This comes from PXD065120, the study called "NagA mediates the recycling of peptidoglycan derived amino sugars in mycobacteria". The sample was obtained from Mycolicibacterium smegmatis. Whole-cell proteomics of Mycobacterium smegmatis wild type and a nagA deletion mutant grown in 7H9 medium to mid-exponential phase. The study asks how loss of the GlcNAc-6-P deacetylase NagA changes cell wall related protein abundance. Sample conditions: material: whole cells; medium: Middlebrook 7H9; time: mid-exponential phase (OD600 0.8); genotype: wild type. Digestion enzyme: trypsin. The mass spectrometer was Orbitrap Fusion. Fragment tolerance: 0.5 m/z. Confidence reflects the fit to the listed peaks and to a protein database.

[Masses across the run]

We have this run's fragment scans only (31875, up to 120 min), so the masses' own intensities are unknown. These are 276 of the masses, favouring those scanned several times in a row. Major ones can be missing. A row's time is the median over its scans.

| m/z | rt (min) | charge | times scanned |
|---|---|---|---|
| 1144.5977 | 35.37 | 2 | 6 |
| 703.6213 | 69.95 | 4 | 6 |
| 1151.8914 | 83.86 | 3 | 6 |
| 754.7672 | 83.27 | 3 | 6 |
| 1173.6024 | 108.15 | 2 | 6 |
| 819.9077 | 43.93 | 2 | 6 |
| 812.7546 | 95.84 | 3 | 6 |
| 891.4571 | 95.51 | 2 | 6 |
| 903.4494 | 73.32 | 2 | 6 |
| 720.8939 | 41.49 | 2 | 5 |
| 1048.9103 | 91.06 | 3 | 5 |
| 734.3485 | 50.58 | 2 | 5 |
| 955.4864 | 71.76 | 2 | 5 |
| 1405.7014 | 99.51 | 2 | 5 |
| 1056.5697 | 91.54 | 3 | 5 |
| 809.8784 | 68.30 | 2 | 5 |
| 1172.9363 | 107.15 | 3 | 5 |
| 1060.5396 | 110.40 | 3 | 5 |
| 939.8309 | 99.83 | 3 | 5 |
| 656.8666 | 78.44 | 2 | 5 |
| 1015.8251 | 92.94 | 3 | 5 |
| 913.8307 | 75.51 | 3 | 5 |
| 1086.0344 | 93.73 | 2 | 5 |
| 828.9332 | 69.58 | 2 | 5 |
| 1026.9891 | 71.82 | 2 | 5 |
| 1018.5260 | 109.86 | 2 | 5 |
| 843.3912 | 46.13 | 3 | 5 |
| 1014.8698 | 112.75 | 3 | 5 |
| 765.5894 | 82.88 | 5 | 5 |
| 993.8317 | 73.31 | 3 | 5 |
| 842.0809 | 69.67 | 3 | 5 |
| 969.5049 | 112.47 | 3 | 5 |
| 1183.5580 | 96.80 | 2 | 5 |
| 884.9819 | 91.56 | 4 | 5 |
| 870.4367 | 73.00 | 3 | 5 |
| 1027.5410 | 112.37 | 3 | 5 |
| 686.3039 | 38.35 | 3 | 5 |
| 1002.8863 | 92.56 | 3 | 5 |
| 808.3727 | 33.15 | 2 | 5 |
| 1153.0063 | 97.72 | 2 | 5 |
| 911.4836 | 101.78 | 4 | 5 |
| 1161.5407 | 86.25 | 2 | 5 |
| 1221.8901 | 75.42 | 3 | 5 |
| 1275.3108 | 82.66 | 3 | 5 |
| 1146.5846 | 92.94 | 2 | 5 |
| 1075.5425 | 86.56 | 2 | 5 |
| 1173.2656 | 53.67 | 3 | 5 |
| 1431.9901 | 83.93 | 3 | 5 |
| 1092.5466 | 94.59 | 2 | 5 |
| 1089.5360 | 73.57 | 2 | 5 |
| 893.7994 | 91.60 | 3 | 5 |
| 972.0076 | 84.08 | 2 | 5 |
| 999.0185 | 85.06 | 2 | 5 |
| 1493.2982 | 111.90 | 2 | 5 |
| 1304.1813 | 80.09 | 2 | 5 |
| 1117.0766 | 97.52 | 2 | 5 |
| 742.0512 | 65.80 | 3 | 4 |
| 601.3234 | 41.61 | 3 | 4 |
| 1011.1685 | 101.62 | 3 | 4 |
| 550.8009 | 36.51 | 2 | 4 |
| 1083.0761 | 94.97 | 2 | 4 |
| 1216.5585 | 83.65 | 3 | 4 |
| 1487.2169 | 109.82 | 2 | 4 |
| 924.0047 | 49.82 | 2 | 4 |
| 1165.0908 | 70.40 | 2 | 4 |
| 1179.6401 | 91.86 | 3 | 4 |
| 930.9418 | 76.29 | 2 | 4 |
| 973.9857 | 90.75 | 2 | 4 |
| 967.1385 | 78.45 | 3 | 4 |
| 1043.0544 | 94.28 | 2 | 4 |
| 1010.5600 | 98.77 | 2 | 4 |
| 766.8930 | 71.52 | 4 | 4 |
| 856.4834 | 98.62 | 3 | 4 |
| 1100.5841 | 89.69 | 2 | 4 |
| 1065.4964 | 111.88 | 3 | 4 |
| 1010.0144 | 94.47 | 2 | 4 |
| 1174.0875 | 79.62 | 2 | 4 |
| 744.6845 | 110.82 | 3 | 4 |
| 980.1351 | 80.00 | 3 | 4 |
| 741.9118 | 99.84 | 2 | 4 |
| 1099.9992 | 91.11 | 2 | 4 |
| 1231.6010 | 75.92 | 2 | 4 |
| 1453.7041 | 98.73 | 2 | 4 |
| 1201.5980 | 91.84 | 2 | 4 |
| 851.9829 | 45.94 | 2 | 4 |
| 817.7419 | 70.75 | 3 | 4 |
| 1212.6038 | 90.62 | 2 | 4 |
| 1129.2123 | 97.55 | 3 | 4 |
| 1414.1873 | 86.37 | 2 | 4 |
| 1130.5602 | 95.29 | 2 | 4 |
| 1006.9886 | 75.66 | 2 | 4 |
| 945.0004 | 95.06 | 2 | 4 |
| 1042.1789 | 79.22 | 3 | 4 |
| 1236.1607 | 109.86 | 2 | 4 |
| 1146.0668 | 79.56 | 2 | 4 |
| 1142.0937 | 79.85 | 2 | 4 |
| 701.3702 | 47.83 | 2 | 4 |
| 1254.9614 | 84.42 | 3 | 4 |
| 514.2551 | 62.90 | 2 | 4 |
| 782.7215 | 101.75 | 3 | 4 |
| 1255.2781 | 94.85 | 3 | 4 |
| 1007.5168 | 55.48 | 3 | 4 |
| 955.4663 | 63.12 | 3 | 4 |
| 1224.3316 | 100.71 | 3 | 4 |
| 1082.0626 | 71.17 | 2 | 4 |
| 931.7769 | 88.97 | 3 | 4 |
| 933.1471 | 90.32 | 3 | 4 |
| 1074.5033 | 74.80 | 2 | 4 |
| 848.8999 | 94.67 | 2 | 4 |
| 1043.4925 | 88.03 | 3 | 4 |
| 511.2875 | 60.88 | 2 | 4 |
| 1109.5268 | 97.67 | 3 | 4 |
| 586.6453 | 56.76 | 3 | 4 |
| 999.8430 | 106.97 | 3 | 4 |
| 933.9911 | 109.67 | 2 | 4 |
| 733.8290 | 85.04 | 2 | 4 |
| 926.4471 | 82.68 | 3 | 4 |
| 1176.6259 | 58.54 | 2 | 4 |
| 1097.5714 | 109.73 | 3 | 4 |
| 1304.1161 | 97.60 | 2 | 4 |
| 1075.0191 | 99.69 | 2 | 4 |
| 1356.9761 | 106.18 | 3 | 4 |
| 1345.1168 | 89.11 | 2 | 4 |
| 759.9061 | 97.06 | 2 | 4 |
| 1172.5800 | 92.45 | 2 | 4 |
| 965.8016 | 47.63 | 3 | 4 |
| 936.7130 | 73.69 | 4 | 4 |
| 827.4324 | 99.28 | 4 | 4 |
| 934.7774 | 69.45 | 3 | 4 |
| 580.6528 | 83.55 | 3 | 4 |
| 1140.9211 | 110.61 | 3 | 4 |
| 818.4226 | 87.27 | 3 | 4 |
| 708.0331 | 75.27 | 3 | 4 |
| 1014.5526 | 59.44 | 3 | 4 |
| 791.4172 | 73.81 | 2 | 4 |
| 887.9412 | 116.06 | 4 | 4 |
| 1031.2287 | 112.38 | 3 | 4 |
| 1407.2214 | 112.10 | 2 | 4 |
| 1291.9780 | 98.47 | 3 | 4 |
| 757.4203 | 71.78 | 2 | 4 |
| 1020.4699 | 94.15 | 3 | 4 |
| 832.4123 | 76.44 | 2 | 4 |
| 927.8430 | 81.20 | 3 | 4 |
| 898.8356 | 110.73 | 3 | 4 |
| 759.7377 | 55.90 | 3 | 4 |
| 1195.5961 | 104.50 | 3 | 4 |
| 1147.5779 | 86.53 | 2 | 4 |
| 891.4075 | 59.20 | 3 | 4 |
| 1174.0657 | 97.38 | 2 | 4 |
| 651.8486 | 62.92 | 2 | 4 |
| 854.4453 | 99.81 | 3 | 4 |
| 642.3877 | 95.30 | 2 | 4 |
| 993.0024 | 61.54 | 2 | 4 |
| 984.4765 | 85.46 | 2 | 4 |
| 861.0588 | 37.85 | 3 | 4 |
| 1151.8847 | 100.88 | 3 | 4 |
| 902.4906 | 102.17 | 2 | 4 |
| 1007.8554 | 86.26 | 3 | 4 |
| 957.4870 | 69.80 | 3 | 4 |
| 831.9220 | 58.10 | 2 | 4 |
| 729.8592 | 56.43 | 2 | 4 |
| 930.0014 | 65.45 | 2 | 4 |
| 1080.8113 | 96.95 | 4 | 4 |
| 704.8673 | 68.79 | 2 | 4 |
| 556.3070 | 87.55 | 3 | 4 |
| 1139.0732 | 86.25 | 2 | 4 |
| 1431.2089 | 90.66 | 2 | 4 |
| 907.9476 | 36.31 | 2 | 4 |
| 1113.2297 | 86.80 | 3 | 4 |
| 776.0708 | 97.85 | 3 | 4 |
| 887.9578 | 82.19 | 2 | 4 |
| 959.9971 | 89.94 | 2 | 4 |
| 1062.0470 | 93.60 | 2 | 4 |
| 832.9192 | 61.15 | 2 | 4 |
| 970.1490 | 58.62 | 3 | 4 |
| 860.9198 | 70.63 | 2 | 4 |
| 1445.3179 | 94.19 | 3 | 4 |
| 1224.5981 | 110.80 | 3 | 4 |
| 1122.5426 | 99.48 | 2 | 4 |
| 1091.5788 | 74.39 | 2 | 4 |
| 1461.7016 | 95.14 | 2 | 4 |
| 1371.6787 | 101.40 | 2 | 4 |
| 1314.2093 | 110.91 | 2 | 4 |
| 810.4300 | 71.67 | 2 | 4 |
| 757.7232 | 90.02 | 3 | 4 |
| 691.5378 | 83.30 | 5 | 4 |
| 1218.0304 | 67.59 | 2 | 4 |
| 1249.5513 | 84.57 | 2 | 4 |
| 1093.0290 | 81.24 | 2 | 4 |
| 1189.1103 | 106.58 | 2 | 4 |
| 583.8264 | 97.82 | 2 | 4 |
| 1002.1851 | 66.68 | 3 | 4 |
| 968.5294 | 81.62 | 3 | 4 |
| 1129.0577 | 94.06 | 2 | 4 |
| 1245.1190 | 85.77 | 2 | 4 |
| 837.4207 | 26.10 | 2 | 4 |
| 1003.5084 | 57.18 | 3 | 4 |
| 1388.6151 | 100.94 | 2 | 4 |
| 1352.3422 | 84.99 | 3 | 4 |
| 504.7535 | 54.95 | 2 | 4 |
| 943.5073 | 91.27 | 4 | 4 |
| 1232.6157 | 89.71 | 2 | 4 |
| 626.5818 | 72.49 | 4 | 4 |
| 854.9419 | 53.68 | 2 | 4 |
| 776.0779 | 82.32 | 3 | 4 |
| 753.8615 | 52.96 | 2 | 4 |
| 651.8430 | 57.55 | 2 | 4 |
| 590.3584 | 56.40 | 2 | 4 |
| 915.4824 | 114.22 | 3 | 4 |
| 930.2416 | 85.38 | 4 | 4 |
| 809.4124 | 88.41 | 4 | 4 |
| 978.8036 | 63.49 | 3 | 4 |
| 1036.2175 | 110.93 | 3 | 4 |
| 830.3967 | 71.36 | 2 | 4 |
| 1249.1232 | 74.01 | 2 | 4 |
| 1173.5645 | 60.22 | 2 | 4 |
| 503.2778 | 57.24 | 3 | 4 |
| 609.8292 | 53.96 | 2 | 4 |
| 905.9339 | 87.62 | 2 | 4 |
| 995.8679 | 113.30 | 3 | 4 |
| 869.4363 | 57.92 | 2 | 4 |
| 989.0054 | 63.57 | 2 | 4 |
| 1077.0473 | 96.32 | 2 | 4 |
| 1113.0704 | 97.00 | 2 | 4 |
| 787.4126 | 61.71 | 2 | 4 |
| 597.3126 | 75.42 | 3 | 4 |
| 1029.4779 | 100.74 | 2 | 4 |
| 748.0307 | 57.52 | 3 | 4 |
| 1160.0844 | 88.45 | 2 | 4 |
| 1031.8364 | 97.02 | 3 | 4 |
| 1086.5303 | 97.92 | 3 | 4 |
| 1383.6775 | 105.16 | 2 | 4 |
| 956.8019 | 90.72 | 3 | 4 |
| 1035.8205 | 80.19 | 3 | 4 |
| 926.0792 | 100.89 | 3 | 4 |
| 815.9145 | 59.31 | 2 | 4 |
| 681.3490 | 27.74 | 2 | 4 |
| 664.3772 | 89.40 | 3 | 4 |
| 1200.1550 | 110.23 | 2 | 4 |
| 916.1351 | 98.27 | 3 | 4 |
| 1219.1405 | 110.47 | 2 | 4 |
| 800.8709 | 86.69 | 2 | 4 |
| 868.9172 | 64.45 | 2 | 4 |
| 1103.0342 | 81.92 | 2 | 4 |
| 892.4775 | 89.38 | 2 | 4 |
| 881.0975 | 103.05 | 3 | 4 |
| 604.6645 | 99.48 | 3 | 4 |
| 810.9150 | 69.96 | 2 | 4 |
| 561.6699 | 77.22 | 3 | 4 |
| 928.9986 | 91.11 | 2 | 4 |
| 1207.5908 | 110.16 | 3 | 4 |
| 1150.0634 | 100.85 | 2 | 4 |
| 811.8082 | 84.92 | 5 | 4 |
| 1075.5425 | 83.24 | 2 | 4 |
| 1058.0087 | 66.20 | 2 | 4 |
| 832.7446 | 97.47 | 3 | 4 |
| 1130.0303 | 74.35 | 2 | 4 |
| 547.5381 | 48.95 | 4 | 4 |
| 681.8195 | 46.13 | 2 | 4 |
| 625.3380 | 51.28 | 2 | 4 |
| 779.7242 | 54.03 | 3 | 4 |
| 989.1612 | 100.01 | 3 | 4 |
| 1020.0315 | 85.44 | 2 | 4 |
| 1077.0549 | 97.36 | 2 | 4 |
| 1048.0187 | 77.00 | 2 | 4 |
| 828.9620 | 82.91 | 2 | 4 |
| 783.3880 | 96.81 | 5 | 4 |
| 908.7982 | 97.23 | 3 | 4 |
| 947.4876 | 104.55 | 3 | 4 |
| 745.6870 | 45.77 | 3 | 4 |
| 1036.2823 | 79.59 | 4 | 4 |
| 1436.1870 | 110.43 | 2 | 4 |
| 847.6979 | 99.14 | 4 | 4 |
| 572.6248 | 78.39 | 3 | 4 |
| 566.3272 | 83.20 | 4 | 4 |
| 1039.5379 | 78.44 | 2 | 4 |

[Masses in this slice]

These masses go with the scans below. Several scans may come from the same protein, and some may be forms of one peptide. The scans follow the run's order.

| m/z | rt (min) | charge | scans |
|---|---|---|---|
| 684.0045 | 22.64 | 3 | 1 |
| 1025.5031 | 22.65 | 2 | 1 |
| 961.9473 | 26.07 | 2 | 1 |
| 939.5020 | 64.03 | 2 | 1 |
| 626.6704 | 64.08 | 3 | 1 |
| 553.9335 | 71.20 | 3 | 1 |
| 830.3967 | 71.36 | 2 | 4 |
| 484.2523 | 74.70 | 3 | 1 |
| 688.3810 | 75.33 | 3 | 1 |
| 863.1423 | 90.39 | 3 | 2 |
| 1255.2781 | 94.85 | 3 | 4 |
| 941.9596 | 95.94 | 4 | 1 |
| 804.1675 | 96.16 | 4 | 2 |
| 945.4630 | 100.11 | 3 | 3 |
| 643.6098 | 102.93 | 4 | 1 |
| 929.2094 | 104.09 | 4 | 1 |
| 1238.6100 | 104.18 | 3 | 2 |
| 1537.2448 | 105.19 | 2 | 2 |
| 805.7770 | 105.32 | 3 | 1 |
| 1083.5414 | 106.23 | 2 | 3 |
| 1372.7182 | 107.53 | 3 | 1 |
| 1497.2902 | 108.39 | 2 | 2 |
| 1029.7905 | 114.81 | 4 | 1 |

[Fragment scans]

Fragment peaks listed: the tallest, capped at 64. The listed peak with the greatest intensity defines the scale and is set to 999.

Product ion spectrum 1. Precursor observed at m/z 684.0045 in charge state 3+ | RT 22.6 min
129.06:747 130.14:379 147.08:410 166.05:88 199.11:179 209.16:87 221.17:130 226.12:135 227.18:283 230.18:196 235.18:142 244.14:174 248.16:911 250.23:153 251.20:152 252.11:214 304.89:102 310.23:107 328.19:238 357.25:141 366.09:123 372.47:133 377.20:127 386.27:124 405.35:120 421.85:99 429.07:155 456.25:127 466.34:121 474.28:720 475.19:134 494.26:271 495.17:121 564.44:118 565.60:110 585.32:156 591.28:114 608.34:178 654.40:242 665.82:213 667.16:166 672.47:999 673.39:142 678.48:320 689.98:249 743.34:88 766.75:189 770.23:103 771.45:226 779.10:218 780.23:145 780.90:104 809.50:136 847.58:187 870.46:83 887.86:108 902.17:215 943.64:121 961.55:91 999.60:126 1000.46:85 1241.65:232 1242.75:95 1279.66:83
Potential peptides:
  KDIHNYVEQNHPTPETK [very high]
Protein: Aconitate hydratase A (acnA, A0QX20)
Fragment ions:
129.06 → y1-H2O
147.08 → y1
226.12 → b2-H2O
230.18 → y2-H2O
244.14 → b2
248.16 → y2
304.89 → b5^2
357.25 → b3
377.20 → y3
386.27 → b6^2
405.35 → y7^2
456.25 → y4-H2O
466.34 → a4
474.28 → y4
475.19 → y4 iso1
494.26 → b4
495.17 → b4 iso1
564.44 → b9^2
591.28 → b5-NH3 or y10^2
608.34 → b5
654.40 → y6-H2O
672.47 → y6
673.39 → y6 iso1
689.98 → b11^2
771.45 → b6
779.10 → y13^2
809.50 → y7
847.58 → y14^2
870.46 → b7
902.17 → b15^2
943.64 → b16-H2O^2
961.55 → y16^2
999.60 → b8
1000.46 → b8 iso1
1241.65 → b10
1242.75 → b10 iso1
1279.66 → y11

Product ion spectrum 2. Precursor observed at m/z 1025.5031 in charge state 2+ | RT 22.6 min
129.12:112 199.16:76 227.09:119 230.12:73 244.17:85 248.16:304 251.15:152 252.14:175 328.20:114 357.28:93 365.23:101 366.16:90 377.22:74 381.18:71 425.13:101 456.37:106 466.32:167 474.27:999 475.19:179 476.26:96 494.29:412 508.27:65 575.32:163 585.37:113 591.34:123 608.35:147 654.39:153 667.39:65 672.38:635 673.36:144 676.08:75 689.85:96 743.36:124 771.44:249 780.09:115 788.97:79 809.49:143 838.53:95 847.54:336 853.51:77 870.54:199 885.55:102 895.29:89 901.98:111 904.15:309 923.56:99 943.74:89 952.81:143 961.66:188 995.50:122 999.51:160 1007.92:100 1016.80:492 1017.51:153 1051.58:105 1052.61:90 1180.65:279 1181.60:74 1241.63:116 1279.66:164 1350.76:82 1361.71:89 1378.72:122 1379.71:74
The same neutral mass as scan 1, at another charge and at about the same time. The peaks in common include scan 1's y2, y3, y4, y6, y7, y11, y14^2 and y16^2.
Potential peptides:
  KDIHNYVEQNHPTPETK [very high]
Protein: Aconitate hydratase A (acnA, A0QX20)
Fragment ions:
129.12 → y1-H2O
227.09 → b2-NH3
230.12 → y2-H2O
244.17 → b2
248.16 → y2
357.28 → b3
377.22 → y3
456.37 → y4-H2O
466.32 → a4
474.27 → y4
475.19 → y4 iso1
494.29 → b4
575.32 → y5
591.34 → b5-NH3
608.35 → b5
654.39 → y6-H2O
672.38 → y6
673.36 → y6 iso1
689.85 → b11^2
743.36 → a6
771.44 → b6
788.97 → b13^2
809.49 → y7
838.53 → y14-H2O^2
847.54 → y14^2
853.51 → b7-NH3
870.54 → b7
901.98 → b15^2
904.15 → y15^2
923.56 → y8
961.66 → y16^2
999.51 → b8
1016.80 → precursor-H2O^2
1051.58 → y9
1180.65 → y10
1181.60 → y10 iso1
1241.63 → b10
1279.66 → y11
1361.71 → b11-NH3
1378.72 → b11
1379.71 → b11 iso1

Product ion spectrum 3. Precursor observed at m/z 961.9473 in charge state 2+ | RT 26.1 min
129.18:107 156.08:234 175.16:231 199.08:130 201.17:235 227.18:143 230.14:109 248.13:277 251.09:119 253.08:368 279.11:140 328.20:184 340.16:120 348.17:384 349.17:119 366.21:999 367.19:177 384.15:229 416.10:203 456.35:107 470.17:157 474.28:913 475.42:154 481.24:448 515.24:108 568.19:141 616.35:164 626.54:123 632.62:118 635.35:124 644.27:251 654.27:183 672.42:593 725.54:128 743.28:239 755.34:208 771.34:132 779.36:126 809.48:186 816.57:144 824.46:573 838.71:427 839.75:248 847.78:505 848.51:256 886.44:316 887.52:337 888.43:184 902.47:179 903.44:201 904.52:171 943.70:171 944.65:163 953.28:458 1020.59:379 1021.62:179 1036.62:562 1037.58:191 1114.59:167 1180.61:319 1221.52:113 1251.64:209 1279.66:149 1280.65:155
Relative to scan 2, the neutral mass is about 127.11 Da lighter. Recurring here: scan 2's y2, y4, y6, y7, y10, y11 and y14^2. Moved by the same mass: that scan's b5 to 481.24 (b4 here), b6 to 644.27 (b5 here), b7 to 743.28 (b6 here), b10 to 1114.59 (b9 here), b11 to 1251.64 (b10 here).
Potential peptides:
  DIHN(deam)YVEQNHPTPETK [very high]
Protein: Aconitate hydratase A (acnA, A0QX20)
Fragment ions:
129.18 → y1-H2O
201.17 → a2
230.14 → y2-H2O
248.13 → y2
348.17 → b3-H2O
366.21 → b3
367.19 → b3 iso1
474.28 → y4
475.42 → y4 iso1
481.24 → b4
616.35 → a5
644.27 → b5
672.42 → y6
743.28 → b6
779.36 → y13^2
809.48 → y7
847.78 → y14^2
953.28 → precursor-H2O^2
1114.59 → b9
1180.61 → y10
1251.64 → b10
1279.66 → y11

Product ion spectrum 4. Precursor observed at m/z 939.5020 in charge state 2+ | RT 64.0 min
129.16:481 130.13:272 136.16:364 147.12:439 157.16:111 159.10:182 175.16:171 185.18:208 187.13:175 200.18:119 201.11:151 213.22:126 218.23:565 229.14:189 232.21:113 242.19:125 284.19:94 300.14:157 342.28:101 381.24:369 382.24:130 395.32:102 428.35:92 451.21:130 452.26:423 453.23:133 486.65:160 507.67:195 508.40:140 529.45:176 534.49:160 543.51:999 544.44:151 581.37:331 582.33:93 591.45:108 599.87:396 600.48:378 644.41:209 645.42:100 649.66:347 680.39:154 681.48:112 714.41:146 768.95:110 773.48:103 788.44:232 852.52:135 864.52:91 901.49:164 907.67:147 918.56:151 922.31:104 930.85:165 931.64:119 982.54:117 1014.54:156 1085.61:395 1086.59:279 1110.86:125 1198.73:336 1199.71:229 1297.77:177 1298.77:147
Potential peptides:
  LTGRTDEQLALVEAYAK [very high]
Protein: Aconitate hydratase A (acnA, A0QX20)
Fragment ions:
129.16 → y1-H2O
136.16 → immonium Y
147.12 → y1
187.13 → a2
200.18 → y2-H2O
218.23 → y2
381.24 → y3
382.24 → y3 iso1
428.35 → b4
452.26 → y4
453.23 → y4 iso1
529.45 → b5
543.51 → b10^2
581.37 → y5
582.33 → y5 iso1
599.87 → b11^2
644.41 → b6
645.42 → b6 iso1
649.66 → b12^2
680.39 → y6
773.48 → b7
864.52 → y8
901.49 → b8
930.85 → precursor-H2O^2
1014.54 → b9
1085.61 → b10
1086.59 → b10 iso1
1198.73 → b11
1199.71 → b11 iso1
1297.77 → b12
1298.77 → b12 iso1

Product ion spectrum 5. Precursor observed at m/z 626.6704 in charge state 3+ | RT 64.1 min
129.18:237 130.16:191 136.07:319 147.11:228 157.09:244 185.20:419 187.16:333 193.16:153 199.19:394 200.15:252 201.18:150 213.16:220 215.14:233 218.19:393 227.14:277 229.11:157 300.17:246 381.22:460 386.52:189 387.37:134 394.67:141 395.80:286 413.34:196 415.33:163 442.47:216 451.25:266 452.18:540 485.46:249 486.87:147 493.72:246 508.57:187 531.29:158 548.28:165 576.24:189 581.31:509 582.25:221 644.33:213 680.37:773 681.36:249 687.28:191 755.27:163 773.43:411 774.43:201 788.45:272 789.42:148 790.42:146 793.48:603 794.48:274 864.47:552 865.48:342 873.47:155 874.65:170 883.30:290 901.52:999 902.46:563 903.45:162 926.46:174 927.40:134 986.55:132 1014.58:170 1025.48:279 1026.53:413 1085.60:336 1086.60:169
The same neutral mass as scan 4, in a different charge state and at about the same time. Recurring here: that scan's b10, y1, y2, y3, y4, y5, y6 and y8.
Potential peptides:
  LTGRTDEQLALVEAYAK [very high]
Protein: Aconitate hydratase A (acnA, A0QX20)
Fragment ions:
136.07 → immonium Y
147.11 → y1
187.16 → a2
215.14 → b2
218.19 → y2
381.22 → y3
442.47 → b8-H2O^2
451.25 → b8^2
452.18 → y4
581.31 → y5
582.25 → y5 iso1
644.33 → b6
680.37 → y6
681.36 → y6 iso1
773.43 → b7
774.43 → b7 iso1
793.48 → y7
794.48 → y7 iso1
864.47 → y8
865.48 → y8 iso1
901.52 → b8
902.46 → b8 iso1
1014.58 → b9
1085.60 → b10
1086.60 → b10 iso1

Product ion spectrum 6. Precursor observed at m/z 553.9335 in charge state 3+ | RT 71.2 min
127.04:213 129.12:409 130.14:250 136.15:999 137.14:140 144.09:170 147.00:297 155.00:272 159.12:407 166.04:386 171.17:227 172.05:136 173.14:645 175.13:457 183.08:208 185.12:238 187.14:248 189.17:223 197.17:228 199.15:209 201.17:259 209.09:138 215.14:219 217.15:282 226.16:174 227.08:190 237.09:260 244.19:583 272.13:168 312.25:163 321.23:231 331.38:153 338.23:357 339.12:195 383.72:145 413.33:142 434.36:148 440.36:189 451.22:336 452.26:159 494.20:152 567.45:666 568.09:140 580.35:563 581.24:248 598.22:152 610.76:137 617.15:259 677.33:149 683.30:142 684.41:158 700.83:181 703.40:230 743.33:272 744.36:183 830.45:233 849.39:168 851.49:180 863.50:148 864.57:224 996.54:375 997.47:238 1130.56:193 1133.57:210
Potential peptides:
  DTLTVGDQSYEIYR [very high]
Protein: Aconitate hydratase A (acnA, A0QX20)
Fragment ions:
136.15 → immonium Y
175.13 → y1
189.17 → a2
199.15 → b2-H2O
217.15 → b2
226.16 → y3^2
312.25 → b3-H2O
321.23 → y2-NH3
338.23 → y2
413.33 → b4-H2O
451.22 → y3
580.35 → y4
581.24 → y4 iso1
743.33 → y5 or b13^2
830.45 → y6 or b8
1130.56 → y9

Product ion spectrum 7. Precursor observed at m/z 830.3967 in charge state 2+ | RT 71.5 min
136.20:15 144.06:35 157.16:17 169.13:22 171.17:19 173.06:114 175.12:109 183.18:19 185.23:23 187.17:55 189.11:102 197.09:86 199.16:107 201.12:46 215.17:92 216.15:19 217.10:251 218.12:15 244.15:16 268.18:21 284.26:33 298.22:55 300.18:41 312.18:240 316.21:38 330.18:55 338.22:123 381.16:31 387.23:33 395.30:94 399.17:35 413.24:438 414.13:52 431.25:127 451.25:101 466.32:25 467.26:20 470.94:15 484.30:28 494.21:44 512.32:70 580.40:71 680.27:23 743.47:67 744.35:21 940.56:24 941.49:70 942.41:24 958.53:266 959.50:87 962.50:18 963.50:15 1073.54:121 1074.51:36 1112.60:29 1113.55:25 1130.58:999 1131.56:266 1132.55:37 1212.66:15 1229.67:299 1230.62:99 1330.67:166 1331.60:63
The same neutral mass as scan 6, in a different charge state and at about the same time. Shared peaks include that scan's b2, y1, y2, y3, y4 and y9.
Potential peptides:
  DTLTVGDQSYEIYR [very high]
Protein: Aconitate hydratase A (acnA, A0QX20)
Fragment ions:
136.20 → immonium Y
157.16 → y1-H2O
175.12 → y1
189.11 → a2
199.16 → b2-H2O
217.10 → b2
312.18 → b3-H2O
330.18 → b3
338.22 → y2
413.24 → b4-H2O
414.13 → b4-H2O iso1
431.25 → b4
451.25 → y3
512.32 → b5-H2O
580.40 → y4
743.47 → y5
744.35 → y5 iso1
940.56 → y7-H2O
941.49 → y7-NH3
942.41 → y7-NH3 iso1
958.53 → y7
959.50 → y7 iso1
1073.54 → y8
1074.51 → y8 iso1
1112.60 → y9-H2O
1130.58 → y9
1131.56 → y9 iso1
1229.67 → y10
1230.62 → y10 iso1
1330.67 → y11
1331.60 → y11 iso1

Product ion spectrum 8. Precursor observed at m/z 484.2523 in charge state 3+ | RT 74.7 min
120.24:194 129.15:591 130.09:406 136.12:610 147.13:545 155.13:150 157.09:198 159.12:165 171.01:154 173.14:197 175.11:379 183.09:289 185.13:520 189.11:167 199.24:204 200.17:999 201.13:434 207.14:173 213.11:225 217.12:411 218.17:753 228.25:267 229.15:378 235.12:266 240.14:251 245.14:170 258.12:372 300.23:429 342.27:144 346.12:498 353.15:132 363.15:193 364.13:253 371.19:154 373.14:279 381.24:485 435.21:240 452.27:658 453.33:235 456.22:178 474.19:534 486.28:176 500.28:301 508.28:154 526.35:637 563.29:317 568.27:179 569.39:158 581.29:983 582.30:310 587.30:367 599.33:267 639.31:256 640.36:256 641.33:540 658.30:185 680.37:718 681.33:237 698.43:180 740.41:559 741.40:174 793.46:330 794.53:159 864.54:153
Against scan 5, this peptide measures about 427.25 Da lighter. The peaks in common include that scan's y1, y2, y3, y4, y5, y6, y7 and y8. Moved by the same mass: scan 5's b6 to 217.12 (b2 here), b7 to 346.12 (b3 here), b8 to 474.19 (b4 here), b9 to 587.30 (b5 here), b10 to 658.30 (b6 here).
Potential peptides:
  TDEQLALVEAYAK [very high]
Protein: Aconitate hydratase A (acnA, A0QX20)
Fragment ions:
129.15 → y1-H2O
136.12 → immonium Y
147.13 → y1
189.11 → a2
200.17 → y2-H2O
217.12 → b2
218.17 → y2
346.12 → b3
381.24 → y3
435.21 → y4-NH3
452.27 → y4
453.33 → y4 iso1
456.22 → b4-H2O
474.19 → b4
500.28 → b9^2
581.29 → y5
582.30 → y5 iso1
587.30 → b5
640.36 → b6-H2O
658.30 → b6
680.37 → y6
681.33 → y6 iso1
793.46 → y7
794.53 → y7 iso1
864.54 → y8

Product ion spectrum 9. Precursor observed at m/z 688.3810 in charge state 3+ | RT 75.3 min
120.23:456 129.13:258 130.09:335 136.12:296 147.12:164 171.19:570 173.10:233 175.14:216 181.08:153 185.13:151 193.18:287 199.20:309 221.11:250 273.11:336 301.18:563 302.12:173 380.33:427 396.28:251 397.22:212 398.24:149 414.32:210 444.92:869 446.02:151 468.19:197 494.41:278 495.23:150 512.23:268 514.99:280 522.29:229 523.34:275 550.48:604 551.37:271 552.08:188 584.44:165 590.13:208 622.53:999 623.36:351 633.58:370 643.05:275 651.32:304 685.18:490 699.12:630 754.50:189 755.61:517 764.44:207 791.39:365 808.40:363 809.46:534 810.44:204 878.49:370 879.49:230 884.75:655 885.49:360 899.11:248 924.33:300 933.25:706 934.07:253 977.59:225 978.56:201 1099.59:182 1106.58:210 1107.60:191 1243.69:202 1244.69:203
Potential peptides:
  VVPPGTGIVHQ(deam)VNIEYLAR [moderate]
  VVPPGTGIVHQVN(deam)IEYLAR [very low]
The doubt is over which residue is modified.
Protein: Aconitate hydratase A (acnA, A0QX20)
Fragment ions under the best match:
136.12 → immonium Y
171.19 → a2
175.14 → y1
181.08 → b2-H2O
199.20 → b2
522.29 → y4
523.34 → a6
622.53 → y10^2 or y17^3
651.32 → y5
764.44 → y6
878.49 → y7
879.49 → y7 iso1
884.75 → y16^2
933.25 → y17^2
977.59 → y8
1106.58 → y9
1243.69 → y10

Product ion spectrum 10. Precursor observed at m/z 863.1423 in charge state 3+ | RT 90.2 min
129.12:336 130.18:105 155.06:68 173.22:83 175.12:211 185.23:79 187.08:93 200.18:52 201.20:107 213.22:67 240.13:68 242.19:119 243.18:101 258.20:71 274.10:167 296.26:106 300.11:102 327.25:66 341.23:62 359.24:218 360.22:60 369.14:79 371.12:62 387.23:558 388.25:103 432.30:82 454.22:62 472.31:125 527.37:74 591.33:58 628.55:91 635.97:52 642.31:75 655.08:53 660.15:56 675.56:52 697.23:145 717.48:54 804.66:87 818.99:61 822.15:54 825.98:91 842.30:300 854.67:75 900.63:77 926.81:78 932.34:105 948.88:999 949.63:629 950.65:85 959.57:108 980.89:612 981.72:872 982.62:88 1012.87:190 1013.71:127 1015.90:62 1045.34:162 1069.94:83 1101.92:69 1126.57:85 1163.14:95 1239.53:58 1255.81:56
Potential peptides:
  LSGEIKPGVTATDVVLTVTDM(ox)LRR [very high]
Protein: Aconitate hydratase A (acnA, A0QX20)
Fragment ions:
173.22 → a2
175.12 → y1
201.20 → b2
240.13 → b3-H2O
258.20 → b3
296.26 → y4^2
359.24 → a4
369.14 → b4-H2O
387.23 → b4
388.25 → b4 iso1
472.31 → a5
527.37 → b11^2
591.33 → y4
628.55 → b6
660.15 → y11^2
717.48 → y12^2
932.34 → y17^2
980.89 → y18^2

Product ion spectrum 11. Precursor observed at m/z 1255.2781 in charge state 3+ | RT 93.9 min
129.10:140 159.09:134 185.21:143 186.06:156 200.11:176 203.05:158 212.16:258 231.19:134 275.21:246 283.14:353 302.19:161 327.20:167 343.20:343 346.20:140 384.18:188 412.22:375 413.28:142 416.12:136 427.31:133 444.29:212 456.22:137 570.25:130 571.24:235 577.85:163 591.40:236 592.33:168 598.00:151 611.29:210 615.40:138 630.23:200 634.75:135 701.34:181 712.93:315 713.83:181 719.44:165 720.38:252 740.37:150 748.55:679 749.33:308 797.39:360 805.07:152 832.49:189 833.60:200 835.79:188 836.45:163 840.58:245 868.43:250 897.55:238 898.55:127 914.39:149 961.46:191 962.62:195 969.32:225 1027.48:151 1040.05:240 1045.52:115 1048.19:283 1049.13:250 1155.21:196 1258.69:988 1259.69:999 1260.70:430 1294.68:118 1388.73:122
Potential peptides:
  TEDGANITKDHIEAIANWDPNAEPSIEIQFTPAR [very high]
Protein: Aconitate hydratase A (acnA, A0QX20)
Fragment ions:
159.09 → immonium W
203.05 → a2
231.19 → b2
343.20 → y3
346.20 → b3
427.31 → y4-NH3
444.29 → y4
456.22 → b5-H2O
570.25 → b6-H2O
571.24 → b6-NH3
591.40 → y5
701.34 → b7
712.93 → b13^2
719.44 → y6
748.55 → b14^2
805.07 → b15^2
832.49 → y7
840.58 → b16^2
897.55 → b17^2 or b25^3
961.46 → y8
1027.48 → b10-H2O
1045.52 → b10
1048.19 → b19^2
1258.69 → y11

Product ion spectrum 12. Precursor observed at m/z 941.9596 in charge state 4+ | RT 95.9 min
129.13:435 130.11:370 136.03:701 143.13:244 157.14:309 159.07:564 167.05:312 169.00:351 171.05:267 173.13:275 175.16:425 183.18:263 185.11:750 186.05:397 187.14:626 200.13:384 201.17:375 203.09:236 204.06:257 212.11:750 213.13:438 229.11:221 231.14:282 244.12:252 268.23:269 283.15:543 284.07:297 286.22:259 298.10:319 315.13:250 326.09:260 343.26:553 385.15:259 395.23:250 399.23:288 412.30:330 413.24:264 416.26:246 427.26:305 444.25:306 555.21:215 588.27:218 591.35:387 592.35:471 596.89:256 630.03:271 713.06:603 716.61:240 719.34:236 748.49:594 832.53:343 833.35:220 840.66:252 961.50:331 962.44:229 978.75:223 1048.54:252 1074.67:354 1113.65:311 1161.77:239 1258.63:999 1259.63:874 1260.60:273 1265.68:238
Potential peptides:
  TEDGANITKDHIEAIANWDPNAEPSIEIQFTPAR via the M+1 peak [low]
  TEDGANITKDHIEAIAN(deam)WDPNAEPSIEIQFTPAR [very low]
  TEDGAN(deam)ITKDHIEAIANWDPNAEPSIEIQFTPAR [very low]
Protein: Aconitate hydratase A (acnA, A0QX20), if the peptide is right
Fragment ions under the best match:
157.14 → y1-H2O
159.07 → immonium W
175.16 → y1
203.09 → a2
231.14 → b2
343.26 → y3
385.15 → b4-H2O
444.25 → y4
588.27 → b6
591.35 → y5
630.03 → y11^2
713.06 → b13^2
719.34 → y6
748.49 → b14^2
832.53 → y7
833.35 → y7 iso1
840.66 → b16^2
961.50 → y8
962.44 → y8 iso1
1074.67 → y9
1161.77 → y10 or y21-H2O^2
1258.63 → y11
1259.63 → y11 iso1

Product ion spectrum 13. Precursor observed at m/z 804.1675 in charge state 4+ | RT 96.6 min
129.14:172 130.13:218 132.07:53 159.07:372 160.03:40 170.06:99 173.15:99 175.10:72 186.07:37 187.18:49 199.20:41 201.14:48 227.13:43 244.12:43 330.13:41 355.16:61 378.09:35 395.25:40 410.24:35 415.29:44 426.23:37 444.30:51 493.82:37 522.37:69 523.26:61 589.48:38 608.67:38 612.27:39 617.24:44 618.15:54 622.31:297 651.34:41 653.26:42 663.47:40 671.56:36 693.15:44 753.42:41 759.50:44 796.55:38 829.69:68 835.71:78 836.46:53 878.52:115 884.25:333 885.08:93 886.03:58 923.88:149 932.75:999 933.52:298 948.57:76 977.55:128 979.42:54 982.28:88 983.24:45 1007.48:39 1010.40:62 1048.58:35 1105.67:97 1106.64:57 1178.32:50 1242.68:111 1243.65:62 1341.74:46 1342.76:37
Potential peptides:
  WGQGAFDDFKVVPPGTGIVHQVNIEYLAR [very high]
Protein: Aconitate hydratase A (acnA, A0QX20)
Fragment ions:
159.07 → immonium W
175.10 → y1
244.12 → b2
355.16 → b3-NH3
522.37 → y4
622.31 → y17^3 or y10^2
651.34 → y5
671.56 → y11^2
835.71 → y15^2
878.52 → y7
884.25 → y16^2
932.75 → y17^2
977.55 → y8
982.28 → y18^2
1007.48 → b9-NH3
1105.67 → y9
1106.64 → y9 iso1
1242.68 → y10
1243.65 → y10 iso1
1341.74 → y11
1342.76 → y11 iso1

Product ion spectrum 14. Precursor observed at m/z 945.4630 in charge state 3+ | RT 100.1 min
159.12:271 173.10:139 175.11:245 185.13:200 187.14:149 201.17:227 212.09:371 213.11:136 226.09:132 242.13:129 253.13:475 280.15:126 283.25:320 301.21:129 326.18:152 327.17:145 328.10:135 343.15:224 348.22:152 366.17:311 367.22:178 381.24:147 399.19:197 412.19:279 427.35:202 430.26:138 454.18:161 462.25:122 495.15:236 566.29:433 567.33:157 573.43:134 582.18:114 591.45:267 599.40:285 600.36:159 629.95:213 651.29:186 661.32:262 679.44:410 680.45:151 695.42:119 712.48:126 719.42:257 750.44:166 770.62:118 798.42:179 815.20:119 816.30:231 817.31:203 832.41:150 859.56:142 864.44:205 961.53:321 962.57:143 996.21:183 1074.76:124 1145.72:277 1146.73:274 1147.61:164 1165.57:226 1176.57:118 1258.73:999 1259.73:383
Against scan 11, this peptide measures about 929.45 Da lighter. The peaks in common include scan 11's y3, y5, y6, y7, y8 and y11.
Potential peptides:
  DHIEAIANWDPNAEPSIEIQFTPAR [very high]
Protein: Aconitate hydratase A (acnA, A0QX20)
Fragment ions:
159.12 → immonium W
175.11 → y1
253.13 → b2
326.18 → y3-NH3
343.15 → y3
348.22 → b3-H2O
366.17 → b3
495.15 → b4
566.29 → b5
567.33 → b5 iso1
591.45 → y5
629.95 → y11^2
661.32 → b6-H2O
679.44 → b6
680.45 → b6 iso1
719.42 → y6
750.44 → b7
832.41 → y7
864.44 → b8
961.53 → y8
962.57 → y8 iso1
1074.76 → y9
1165.57 → b10
1258.73 → y11
1259.73 → y11 iso1

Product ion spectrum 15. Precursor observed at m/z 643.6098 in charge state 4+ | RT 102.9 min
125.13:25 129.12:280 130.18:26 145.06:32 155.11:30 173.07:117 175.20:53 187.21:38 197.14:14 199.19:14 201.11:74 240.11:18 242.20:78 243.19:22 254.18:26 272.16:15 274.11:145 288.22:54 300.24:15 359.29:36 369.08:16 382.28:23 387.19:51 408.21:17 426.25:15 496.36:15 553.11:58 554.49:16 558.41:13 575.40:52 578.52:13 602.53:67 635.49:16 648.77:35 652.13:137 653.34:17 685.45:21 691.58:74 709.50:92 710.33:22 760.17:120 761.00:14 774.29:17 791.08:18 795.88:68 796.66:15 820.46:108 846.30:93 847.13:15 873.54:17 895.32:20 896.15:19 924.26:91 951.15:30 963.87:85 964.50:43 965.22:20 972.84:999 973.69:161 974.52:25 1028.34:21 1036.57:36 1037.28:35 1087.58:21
Compared with scan 10, the neutral mass is about 15.99 Da lighter. Shared peaks include scan 10's b2, b4 and y1. Shifted by that mass, divided by the ion's charge: that scan's y4 to 575.40, y4^2 to 288.22, y11^2 to 652.13, y12^2 to 709.50, y17^2 to 924.26.
Potential peptides:
  LSGEIKPGVTATDVVLTVTDMLRR [very high]
Protein: Aconitate hydratase A (acnA, A0QX20)
Fragment ions:
173.07 → a2
175.20 → y1
201.11 → b2
288.22 → y4^2
387.19 → b4
575.40 → y4
602.53 → y10^2
652.13 → y11^2
691.58 → y19^3
709.50 → y12^2
760.17 → y13^2
820.46 → y23^3
846.30 → y15^2
924.26 → y17^2
963.87 → y18-H2O^2 or y18-NH3^2
972.84 → y18^2
1087.58 → y9-NH3

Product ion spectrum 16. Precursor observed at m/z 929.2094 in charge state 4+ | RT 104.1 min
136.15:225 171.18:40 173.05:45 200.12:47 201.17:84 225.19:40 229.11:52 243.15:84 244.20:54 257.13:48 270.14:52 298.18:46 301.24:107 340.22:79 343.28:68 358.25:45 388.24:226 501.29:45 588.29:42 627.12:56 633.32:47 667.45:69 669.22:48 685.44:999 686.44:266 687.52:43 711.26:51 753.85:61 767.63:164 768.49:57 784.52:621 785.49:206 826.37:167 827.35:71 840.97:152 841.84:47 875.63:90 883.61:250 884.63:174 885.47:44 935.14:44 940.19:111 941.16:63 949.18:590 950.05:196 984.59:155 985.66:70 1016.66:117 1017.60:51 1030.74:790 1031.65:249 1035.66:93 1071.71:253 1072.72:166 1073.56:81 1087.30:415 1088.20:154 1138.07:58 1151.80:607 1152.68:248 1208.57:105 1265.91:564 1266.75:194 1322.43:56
Potential peptides:
  AQGMWHDPEREPVFSEYLELDLSTVVPSISGPK [very high]
Protein: Aconitate hydratase A (acnA, A0QX20)
Fragment ions:
136.15 → immonium Y
200.12 → b2
229.11 → a3
257.13 → b3
301.24 → y3
343.28 → y7^2
388.24 → y4 or b4
501.29 → y5
588.29 → y6
667.45 → y7-H2O
685.44 → y7
686.44 → y7 iso1
711.26 → b6
767.63 → b13^2
784.52 → y8
785.49 → y8 iso1
826.37 → b7
827.35 → b7 iso1
840.97 → b14^2
883.61 → y9
940.19 → b16-H2O^2
949.18 → b16^2
984.59 → y10
985.66 → y10 iso1
1030.74 → b17^2
1071.71 → y11
1072.72 → y11 iso1
1087.30 → b18^2
1151.80 → b19^2
1208.57 → b10
1265.91 → b21^2
1322.43 → b22^2

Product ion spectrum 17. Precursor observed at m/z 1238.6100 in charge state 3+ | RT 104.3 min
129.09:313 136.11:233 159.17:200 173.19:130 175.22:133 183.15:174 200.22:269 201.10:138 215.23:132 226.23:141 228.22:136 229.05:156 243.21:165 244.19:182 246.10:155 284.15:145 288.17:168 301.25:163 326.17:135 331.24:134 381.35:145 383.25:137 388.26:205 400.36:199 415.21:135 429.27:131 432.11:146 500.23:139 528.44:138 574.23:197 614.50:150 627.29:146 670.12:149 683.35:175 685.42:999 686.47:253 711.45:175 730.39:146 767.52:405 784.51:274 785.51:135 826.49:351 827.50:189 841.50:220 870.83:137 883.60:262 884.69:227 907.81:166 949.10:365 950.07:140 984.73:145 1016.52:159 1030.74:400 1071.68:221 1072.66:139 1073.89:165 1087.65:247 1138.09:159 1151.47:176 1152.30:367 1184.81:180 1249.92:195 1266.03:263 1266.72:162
Same neutral mass as scan 16, in a different charge state and at about the same time. Shared peaks include scan 16's b16^2, b17^2, y3, y7, y8, y9, y10 and y11.
Potential peptides:
  AQGMWHDPEREPVFSEYLELDLSTVVPSISGPK [very high]
Protein: Aconitate hydratase A (acnA, A0QX20)
Fragment ions:
129.09 → y1-H2O or b3^2
136.11 → immonium Y
159.17 → immonium W
183.15 → b2-NH3
200.22 → b2
226.23 → y2-H2O
244.19 → y2
301.25 → y3
388.26 → y4 or b4
574.23 → b5
683.35 → a6
685.42 → y7
686.47 → y7 iso1
711.45 → b6
767.52 → b13^2 or y8-NH3
784.51 → y8
785.51 → y8 iso1
826.49 → b7
827.50 → b7 iso1
883.60 → y9
949.10 → b16^2
984.73 → y10
1030.74 → b17^2
1071.68 → y11
1072.66 → y11 iso1
1184.81 → y12

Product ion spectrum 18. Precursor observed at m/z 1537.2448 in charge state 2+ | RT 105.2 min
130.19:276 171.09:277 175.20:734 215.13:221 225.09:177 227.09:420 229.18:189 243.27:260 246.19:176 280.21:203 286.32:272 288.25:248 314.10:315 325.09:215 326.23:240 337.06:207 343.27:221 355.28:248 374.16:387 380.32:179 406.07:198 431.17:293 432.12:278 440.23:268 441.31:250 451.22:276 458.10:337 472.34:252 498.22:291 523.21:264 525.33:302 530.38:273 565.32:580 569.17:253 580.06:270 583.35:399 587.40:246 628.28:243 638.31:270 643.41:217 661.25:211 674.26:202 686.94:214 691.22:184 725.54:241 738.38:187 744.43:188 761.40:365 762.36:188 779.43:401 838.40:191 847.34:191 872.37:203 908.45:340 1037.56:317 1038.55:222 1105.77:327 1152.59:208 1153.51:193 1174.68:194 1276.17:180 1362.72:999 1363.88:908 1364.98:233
Potential peptides:
  ATLGNM(ox)SPEFGSTAAIFPIDEETINYLR [high]
Protein: Aconitate hydratase A (acnA, A0QX20)
Fragment ions:
175.20 → y1
286.32 → b3
288.25 → y2
343.27 → b4
440.23 → b5-NH3
451.22 → y3
565.32 → y4
587.40 → b6-NH3
674.26 → b7-NH3
691.22 → b7
761.40 → y6-H2O
762.36 → y6-H2O iso1
779.43 → y6
908.45 → y7
1037.56 → y8
1038.55 → y8 iso1
1152.59 → y9
1362.72 → y11
1363.88 → y11 iso1

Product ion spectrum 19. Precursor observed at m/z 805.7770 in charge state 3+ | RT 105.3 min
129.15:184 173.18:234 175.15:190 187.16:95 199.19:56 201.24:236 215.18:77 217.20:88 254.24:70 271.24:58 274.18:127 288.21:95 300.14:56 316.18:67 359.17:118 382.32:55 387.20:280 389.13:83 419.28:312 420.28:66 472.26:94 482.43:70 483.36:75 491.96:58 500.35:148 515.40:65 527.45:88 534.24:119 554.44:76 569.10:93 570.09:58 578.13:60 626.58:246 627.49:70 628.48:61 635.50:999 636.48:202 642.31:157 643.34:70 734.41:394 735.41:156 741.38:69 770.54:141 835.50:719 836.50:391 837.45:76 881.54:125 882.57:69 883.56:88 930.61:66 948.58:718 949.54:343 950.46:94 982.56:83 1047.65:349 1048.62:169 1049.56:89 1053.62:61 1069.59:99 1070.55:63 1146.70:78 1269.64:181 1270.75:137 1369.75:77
Compared with scan 15, the neutral mass is about 156.10 Da lighter. The peaks in common include scan 15's b2, b4 and y1. Moved by the same mass: that scan's y4 to 419.28 (y3 here).
Potential peptides:
  LSGEIKPGVTATDVVLTVTDMLR [very high]
Protein: Aconitate hydratase A (acnA, A0QX20)
Fragment ions:
173.18 → a2
175.15 → y1
201.24 → b2
271.24 → y2-NH3
288.21 → y2
387.20 → b4
419.28 → y3
420.28 → y3 iso1
472.26 → a5
482.43 → b5-H2O
491.96 → b10^2
500.35 → b5
527.45 → b11^2
534.24 → y4
569.10 → b12-H2O^2
578.13 → b12^2
626.58 → b13-H2O^2
635.50 → b13^2
734.41 → y6
735.41 → y6 iso1
835.50 → y7
836.50 → y7 iso1
881.54 → b9
882.57 → b9 iso1
930.61 → y8-H2O
948.58 → y8
949.54 → y8 iso1
982.56 → b10
1047.65 → y9
1048.62 → y9 iso1
1053.62 → b11
1146.70 → y10
1269.64 → b13
1270.75 → b13 iso1

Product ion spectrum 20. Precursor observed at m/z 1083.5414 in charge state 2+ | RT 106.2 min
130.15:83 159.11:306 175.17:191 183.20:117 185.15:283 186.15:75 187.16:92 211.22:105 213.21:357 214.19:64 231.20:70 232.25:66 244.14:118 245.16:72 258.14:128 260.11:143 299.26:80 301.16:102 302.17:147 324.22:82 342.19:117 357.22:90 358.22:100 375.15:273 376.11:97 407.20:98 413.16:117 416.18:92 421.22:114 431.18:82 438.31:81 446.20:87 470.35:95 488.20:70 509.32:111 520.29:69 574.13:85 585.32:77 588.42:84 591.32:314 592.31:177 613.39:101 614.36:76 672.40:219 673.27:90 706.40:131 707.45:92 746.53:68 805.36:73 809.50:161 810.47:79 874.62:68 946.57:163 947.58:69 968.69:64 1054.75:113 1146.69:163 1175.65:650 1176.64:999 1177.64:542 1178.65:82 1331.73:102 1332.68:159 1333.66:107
Potential peptides:
  VIMQDFTGVPC(cam)IVDLATMR [high]
Protein: Aconitate hydratase A (acnA, A0QX20)
Fragment ions:
175.17 → y1
185.15 → a2
213.21 → b2
407.20 → y3
588.42 → y10^2
591.32 → y5
706.40 → y6
805.36 → y7
874.62 → b8-H2O
968.69 → y17-H2O^2
1175.65 → y10
1331.73 → y12

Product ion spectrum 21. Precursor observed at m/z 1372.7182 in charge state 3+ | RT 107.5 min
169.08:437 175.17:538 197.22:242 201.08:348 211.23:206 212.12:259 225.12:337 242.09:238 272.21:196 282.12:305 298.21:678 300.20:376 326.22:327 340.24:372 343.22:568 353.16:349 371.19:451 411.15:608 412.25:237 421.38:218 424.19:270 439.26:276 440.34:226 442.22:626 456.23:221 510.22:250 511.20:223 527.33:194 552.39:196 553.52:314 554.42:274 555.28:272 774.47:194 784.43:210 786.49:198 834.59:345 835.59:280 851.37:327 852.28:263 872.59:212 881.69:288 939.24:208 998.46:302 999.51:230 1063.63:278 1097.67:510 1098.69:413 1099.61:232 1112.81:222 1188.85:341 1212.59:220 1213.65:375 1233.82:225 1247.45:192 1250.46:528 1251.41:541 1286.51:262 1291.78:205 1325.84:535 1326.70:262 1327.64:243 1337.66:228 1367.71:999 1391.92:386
Potential peptides:
  EAVAALGGDPNKVNPLAPAELVIDHSVILDVFGNASAFER [high]
Protein: Aconitate hydratase A (acnA, A0QX20)
Fragment ions:
175.17 → y1
201.08 → b2
272.21 → a3
282.12 → b3-H2O
300.20 → b3
353.16 → b4-H2O
371.19 → b4
424.19 → b5-H2O
442.22 → b5
527.33 → a6
784.43 → b9
851.37 → y8
881.69 → y16^2
939.24 → y17^2
998.46 → y9
999.51 → y9 iso1
1097.67 → y10
1098.69 → y10 iso1
1212.59 → y11
1250.46 → y23^2
1325.84 → y12
1326.70 → y12 iso1

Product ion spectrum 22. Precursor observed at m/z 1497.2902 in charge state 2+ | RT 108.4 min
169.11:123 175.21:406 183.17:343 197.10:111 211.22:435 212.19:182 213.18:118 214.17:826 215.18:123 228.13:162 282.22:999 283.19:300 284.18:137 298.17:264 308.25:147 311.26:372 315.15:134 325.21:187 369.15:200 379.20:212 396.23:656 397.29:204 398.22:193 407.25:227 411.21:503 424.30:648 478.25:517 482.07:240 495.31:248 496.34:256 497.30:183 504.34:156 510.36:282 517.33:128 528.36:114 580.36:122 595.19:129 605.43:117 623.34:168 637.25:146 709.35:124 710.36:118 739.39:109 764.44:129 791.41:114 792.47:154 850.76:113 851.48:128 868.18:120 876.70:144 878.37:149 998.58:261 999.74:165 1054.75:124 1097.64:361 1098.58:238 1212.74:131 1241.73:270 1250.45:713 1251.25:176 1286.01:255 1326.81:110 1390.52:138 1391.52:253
Relative to scan 21, the neutral mass is about 1122.57 Da lighter. Recurring here: that scan's y1, y8, y9, y10, y11 and y23^2.
Potential peptides:
  VNPLAPAELVIDHSVILDVFGNASAFER [high]
Protein: Aconitate hydratase A (acnA, A0QX20)
Fragment ions:
175.21 → y1
197.10 → b2-NH3
214.17 → b2
311.26 → b3
407.25 → b4-NH3
424.30 → b4
478.25 → b5-NH3
495.31 → b5
504.34 → y4-H2O
764.44 → a8
792.47 → b8
851.48 → y8
998.58 → y9
999.74 → y9 iso1
1097.64 → y10
1098.58 → y10 iso1
1212.74 → y11
1250.45 → y23^2
1286.01 → y24^2

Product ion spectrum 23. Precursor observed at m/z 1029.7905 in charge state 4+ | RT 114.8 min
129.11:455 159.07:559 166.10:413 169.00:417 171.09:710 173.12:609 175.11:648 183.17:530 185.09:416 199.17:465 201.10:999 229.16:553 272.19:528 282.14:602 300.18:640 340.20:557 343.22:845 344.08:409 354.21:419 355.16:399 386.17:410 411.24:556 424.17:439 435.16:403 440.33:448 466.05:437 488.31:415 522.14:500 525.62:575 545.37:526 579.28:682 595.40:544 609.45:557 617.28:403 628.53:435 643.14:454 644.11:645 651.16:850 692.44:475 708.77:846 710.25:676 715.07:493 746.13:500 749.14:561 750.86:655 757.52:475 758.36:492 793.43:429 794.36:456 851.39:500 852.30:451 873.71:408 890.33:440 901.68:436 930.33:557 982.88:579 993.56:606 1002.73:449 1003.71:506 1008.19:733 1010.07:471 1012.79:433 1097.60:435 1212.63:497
Same neutral mass as scan 21, at another charge, but 7 min later. Recurring here: that scan's b2, b3, y1, y8, y10 and y11.
Potential peptides:
  EAVAALGGDPNKVNPLAPAELVIDHSVILDVFGNASAFER [high]
Protein: Aconitate hydratase A (acnA, A0QX20)
Fragment ions:
173.12 → a2
175.11 → y1
201.10 → b2
272.19 → a3
300.18 → b3
522.14 → y4
609.45 → y5
794.36 → y7
851.39 → y8
1097.60 → y10
1212.63 → y11

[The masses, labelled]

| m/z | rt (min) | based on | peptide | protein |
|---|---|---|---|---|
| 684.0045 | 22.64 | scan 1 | KDIHNYVEQNHPTPETK | acnA |
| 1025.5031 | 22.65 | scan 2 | KDIHNYVEQNHPTPETK | acnA |
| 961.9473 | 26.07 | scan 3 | DIHN(deam)YVEQNHPTPETK | acnA |
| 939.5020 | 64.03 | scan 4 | LTGRTDEQLALVEAYAK | acnA |
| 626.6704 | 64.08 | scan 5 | LTGRTDEQLALVEAYAK | acnA |
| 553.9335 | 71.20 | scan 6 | DTLTVGDQSYEIYR | acnA |
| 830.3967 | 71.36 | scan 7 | DTLTVGDQSYEIYR | acnA |
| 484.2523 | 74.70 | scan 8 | TDEQLALVEAYAK | acnA |
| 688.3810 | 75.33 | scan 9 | VVPPGTGIVHQ(deam)VNIEYLAR (site uncertain) | acnA |
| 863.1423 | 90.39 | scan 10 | LSGEIKPGVTATDVVLTVTDM(ox)LRR | acnA |
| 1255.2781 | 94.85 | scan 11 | TEDGANITKDHIEAIANWDPNAEPSIEIQFTPAR | acnA |
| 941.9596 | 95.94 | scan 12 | TEDGANITKDHIEAIANWDPNAEPSIEIQFTPAR via the M+1 peak (uncertain) | acnA, if the peptide is right |
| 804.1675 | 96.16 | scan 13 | WGQGAFDDFKVVPPGTGIVHQVNIEYLAR | acnA |
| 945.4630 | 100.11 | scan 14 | DHIEAIANWDPNAEPSIEIQFTPAR | acnA |
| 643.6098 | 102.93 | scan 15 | LSGEIKPGVTATDVVLTVTDMLRR | acnA |
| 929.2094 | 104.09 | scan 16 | AQGMWHDPEREPVFSEYLELDLSTVVPSISGPK | acnA |
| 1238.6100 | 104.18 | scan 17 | AQGMWHDPEREPVFSEYLELDLSTVVPSISGPK | acnA |
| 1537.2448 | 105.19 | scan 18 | ATLGNM(ox)SPEFGSTAAIFPIDEETINYLR | acnA |
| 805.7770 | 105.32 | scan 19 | LSGEIKPGVTATDVVLTVTDMLR | acnA |
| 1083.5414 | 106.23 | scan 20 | VIMQDFTGVPC(cam)IVDLATMR | acnA |
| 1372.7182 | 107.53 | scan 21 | EAVAALGGDPNKVNPLAPAELVIDHSVILDVFGNASAFER | acnA |
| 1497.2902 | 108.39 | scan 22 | VNPLAPAELVIDHSVILDVFGNASAFER | acnA |
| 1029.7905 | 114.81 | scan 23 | EAVAALGGDPNKVNPLAPAELVIDHSVILDVFGNASAFER | acnA |

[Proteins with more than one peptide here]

- Scans 1, 2, 3, 4, 5, 6, 7, 8, 9, 10, 11, 13, 14, 15, 16, 17, 18, 19, 20, 21, 22 and 23: 16 peptides of Aconitate hydratase A (acnA, A0QX20). These scans cover residues 18-31, 55-147, 165-193, 253-276, 300-377 and 394-410 of its 943 residues. Scan 12 may belong here too.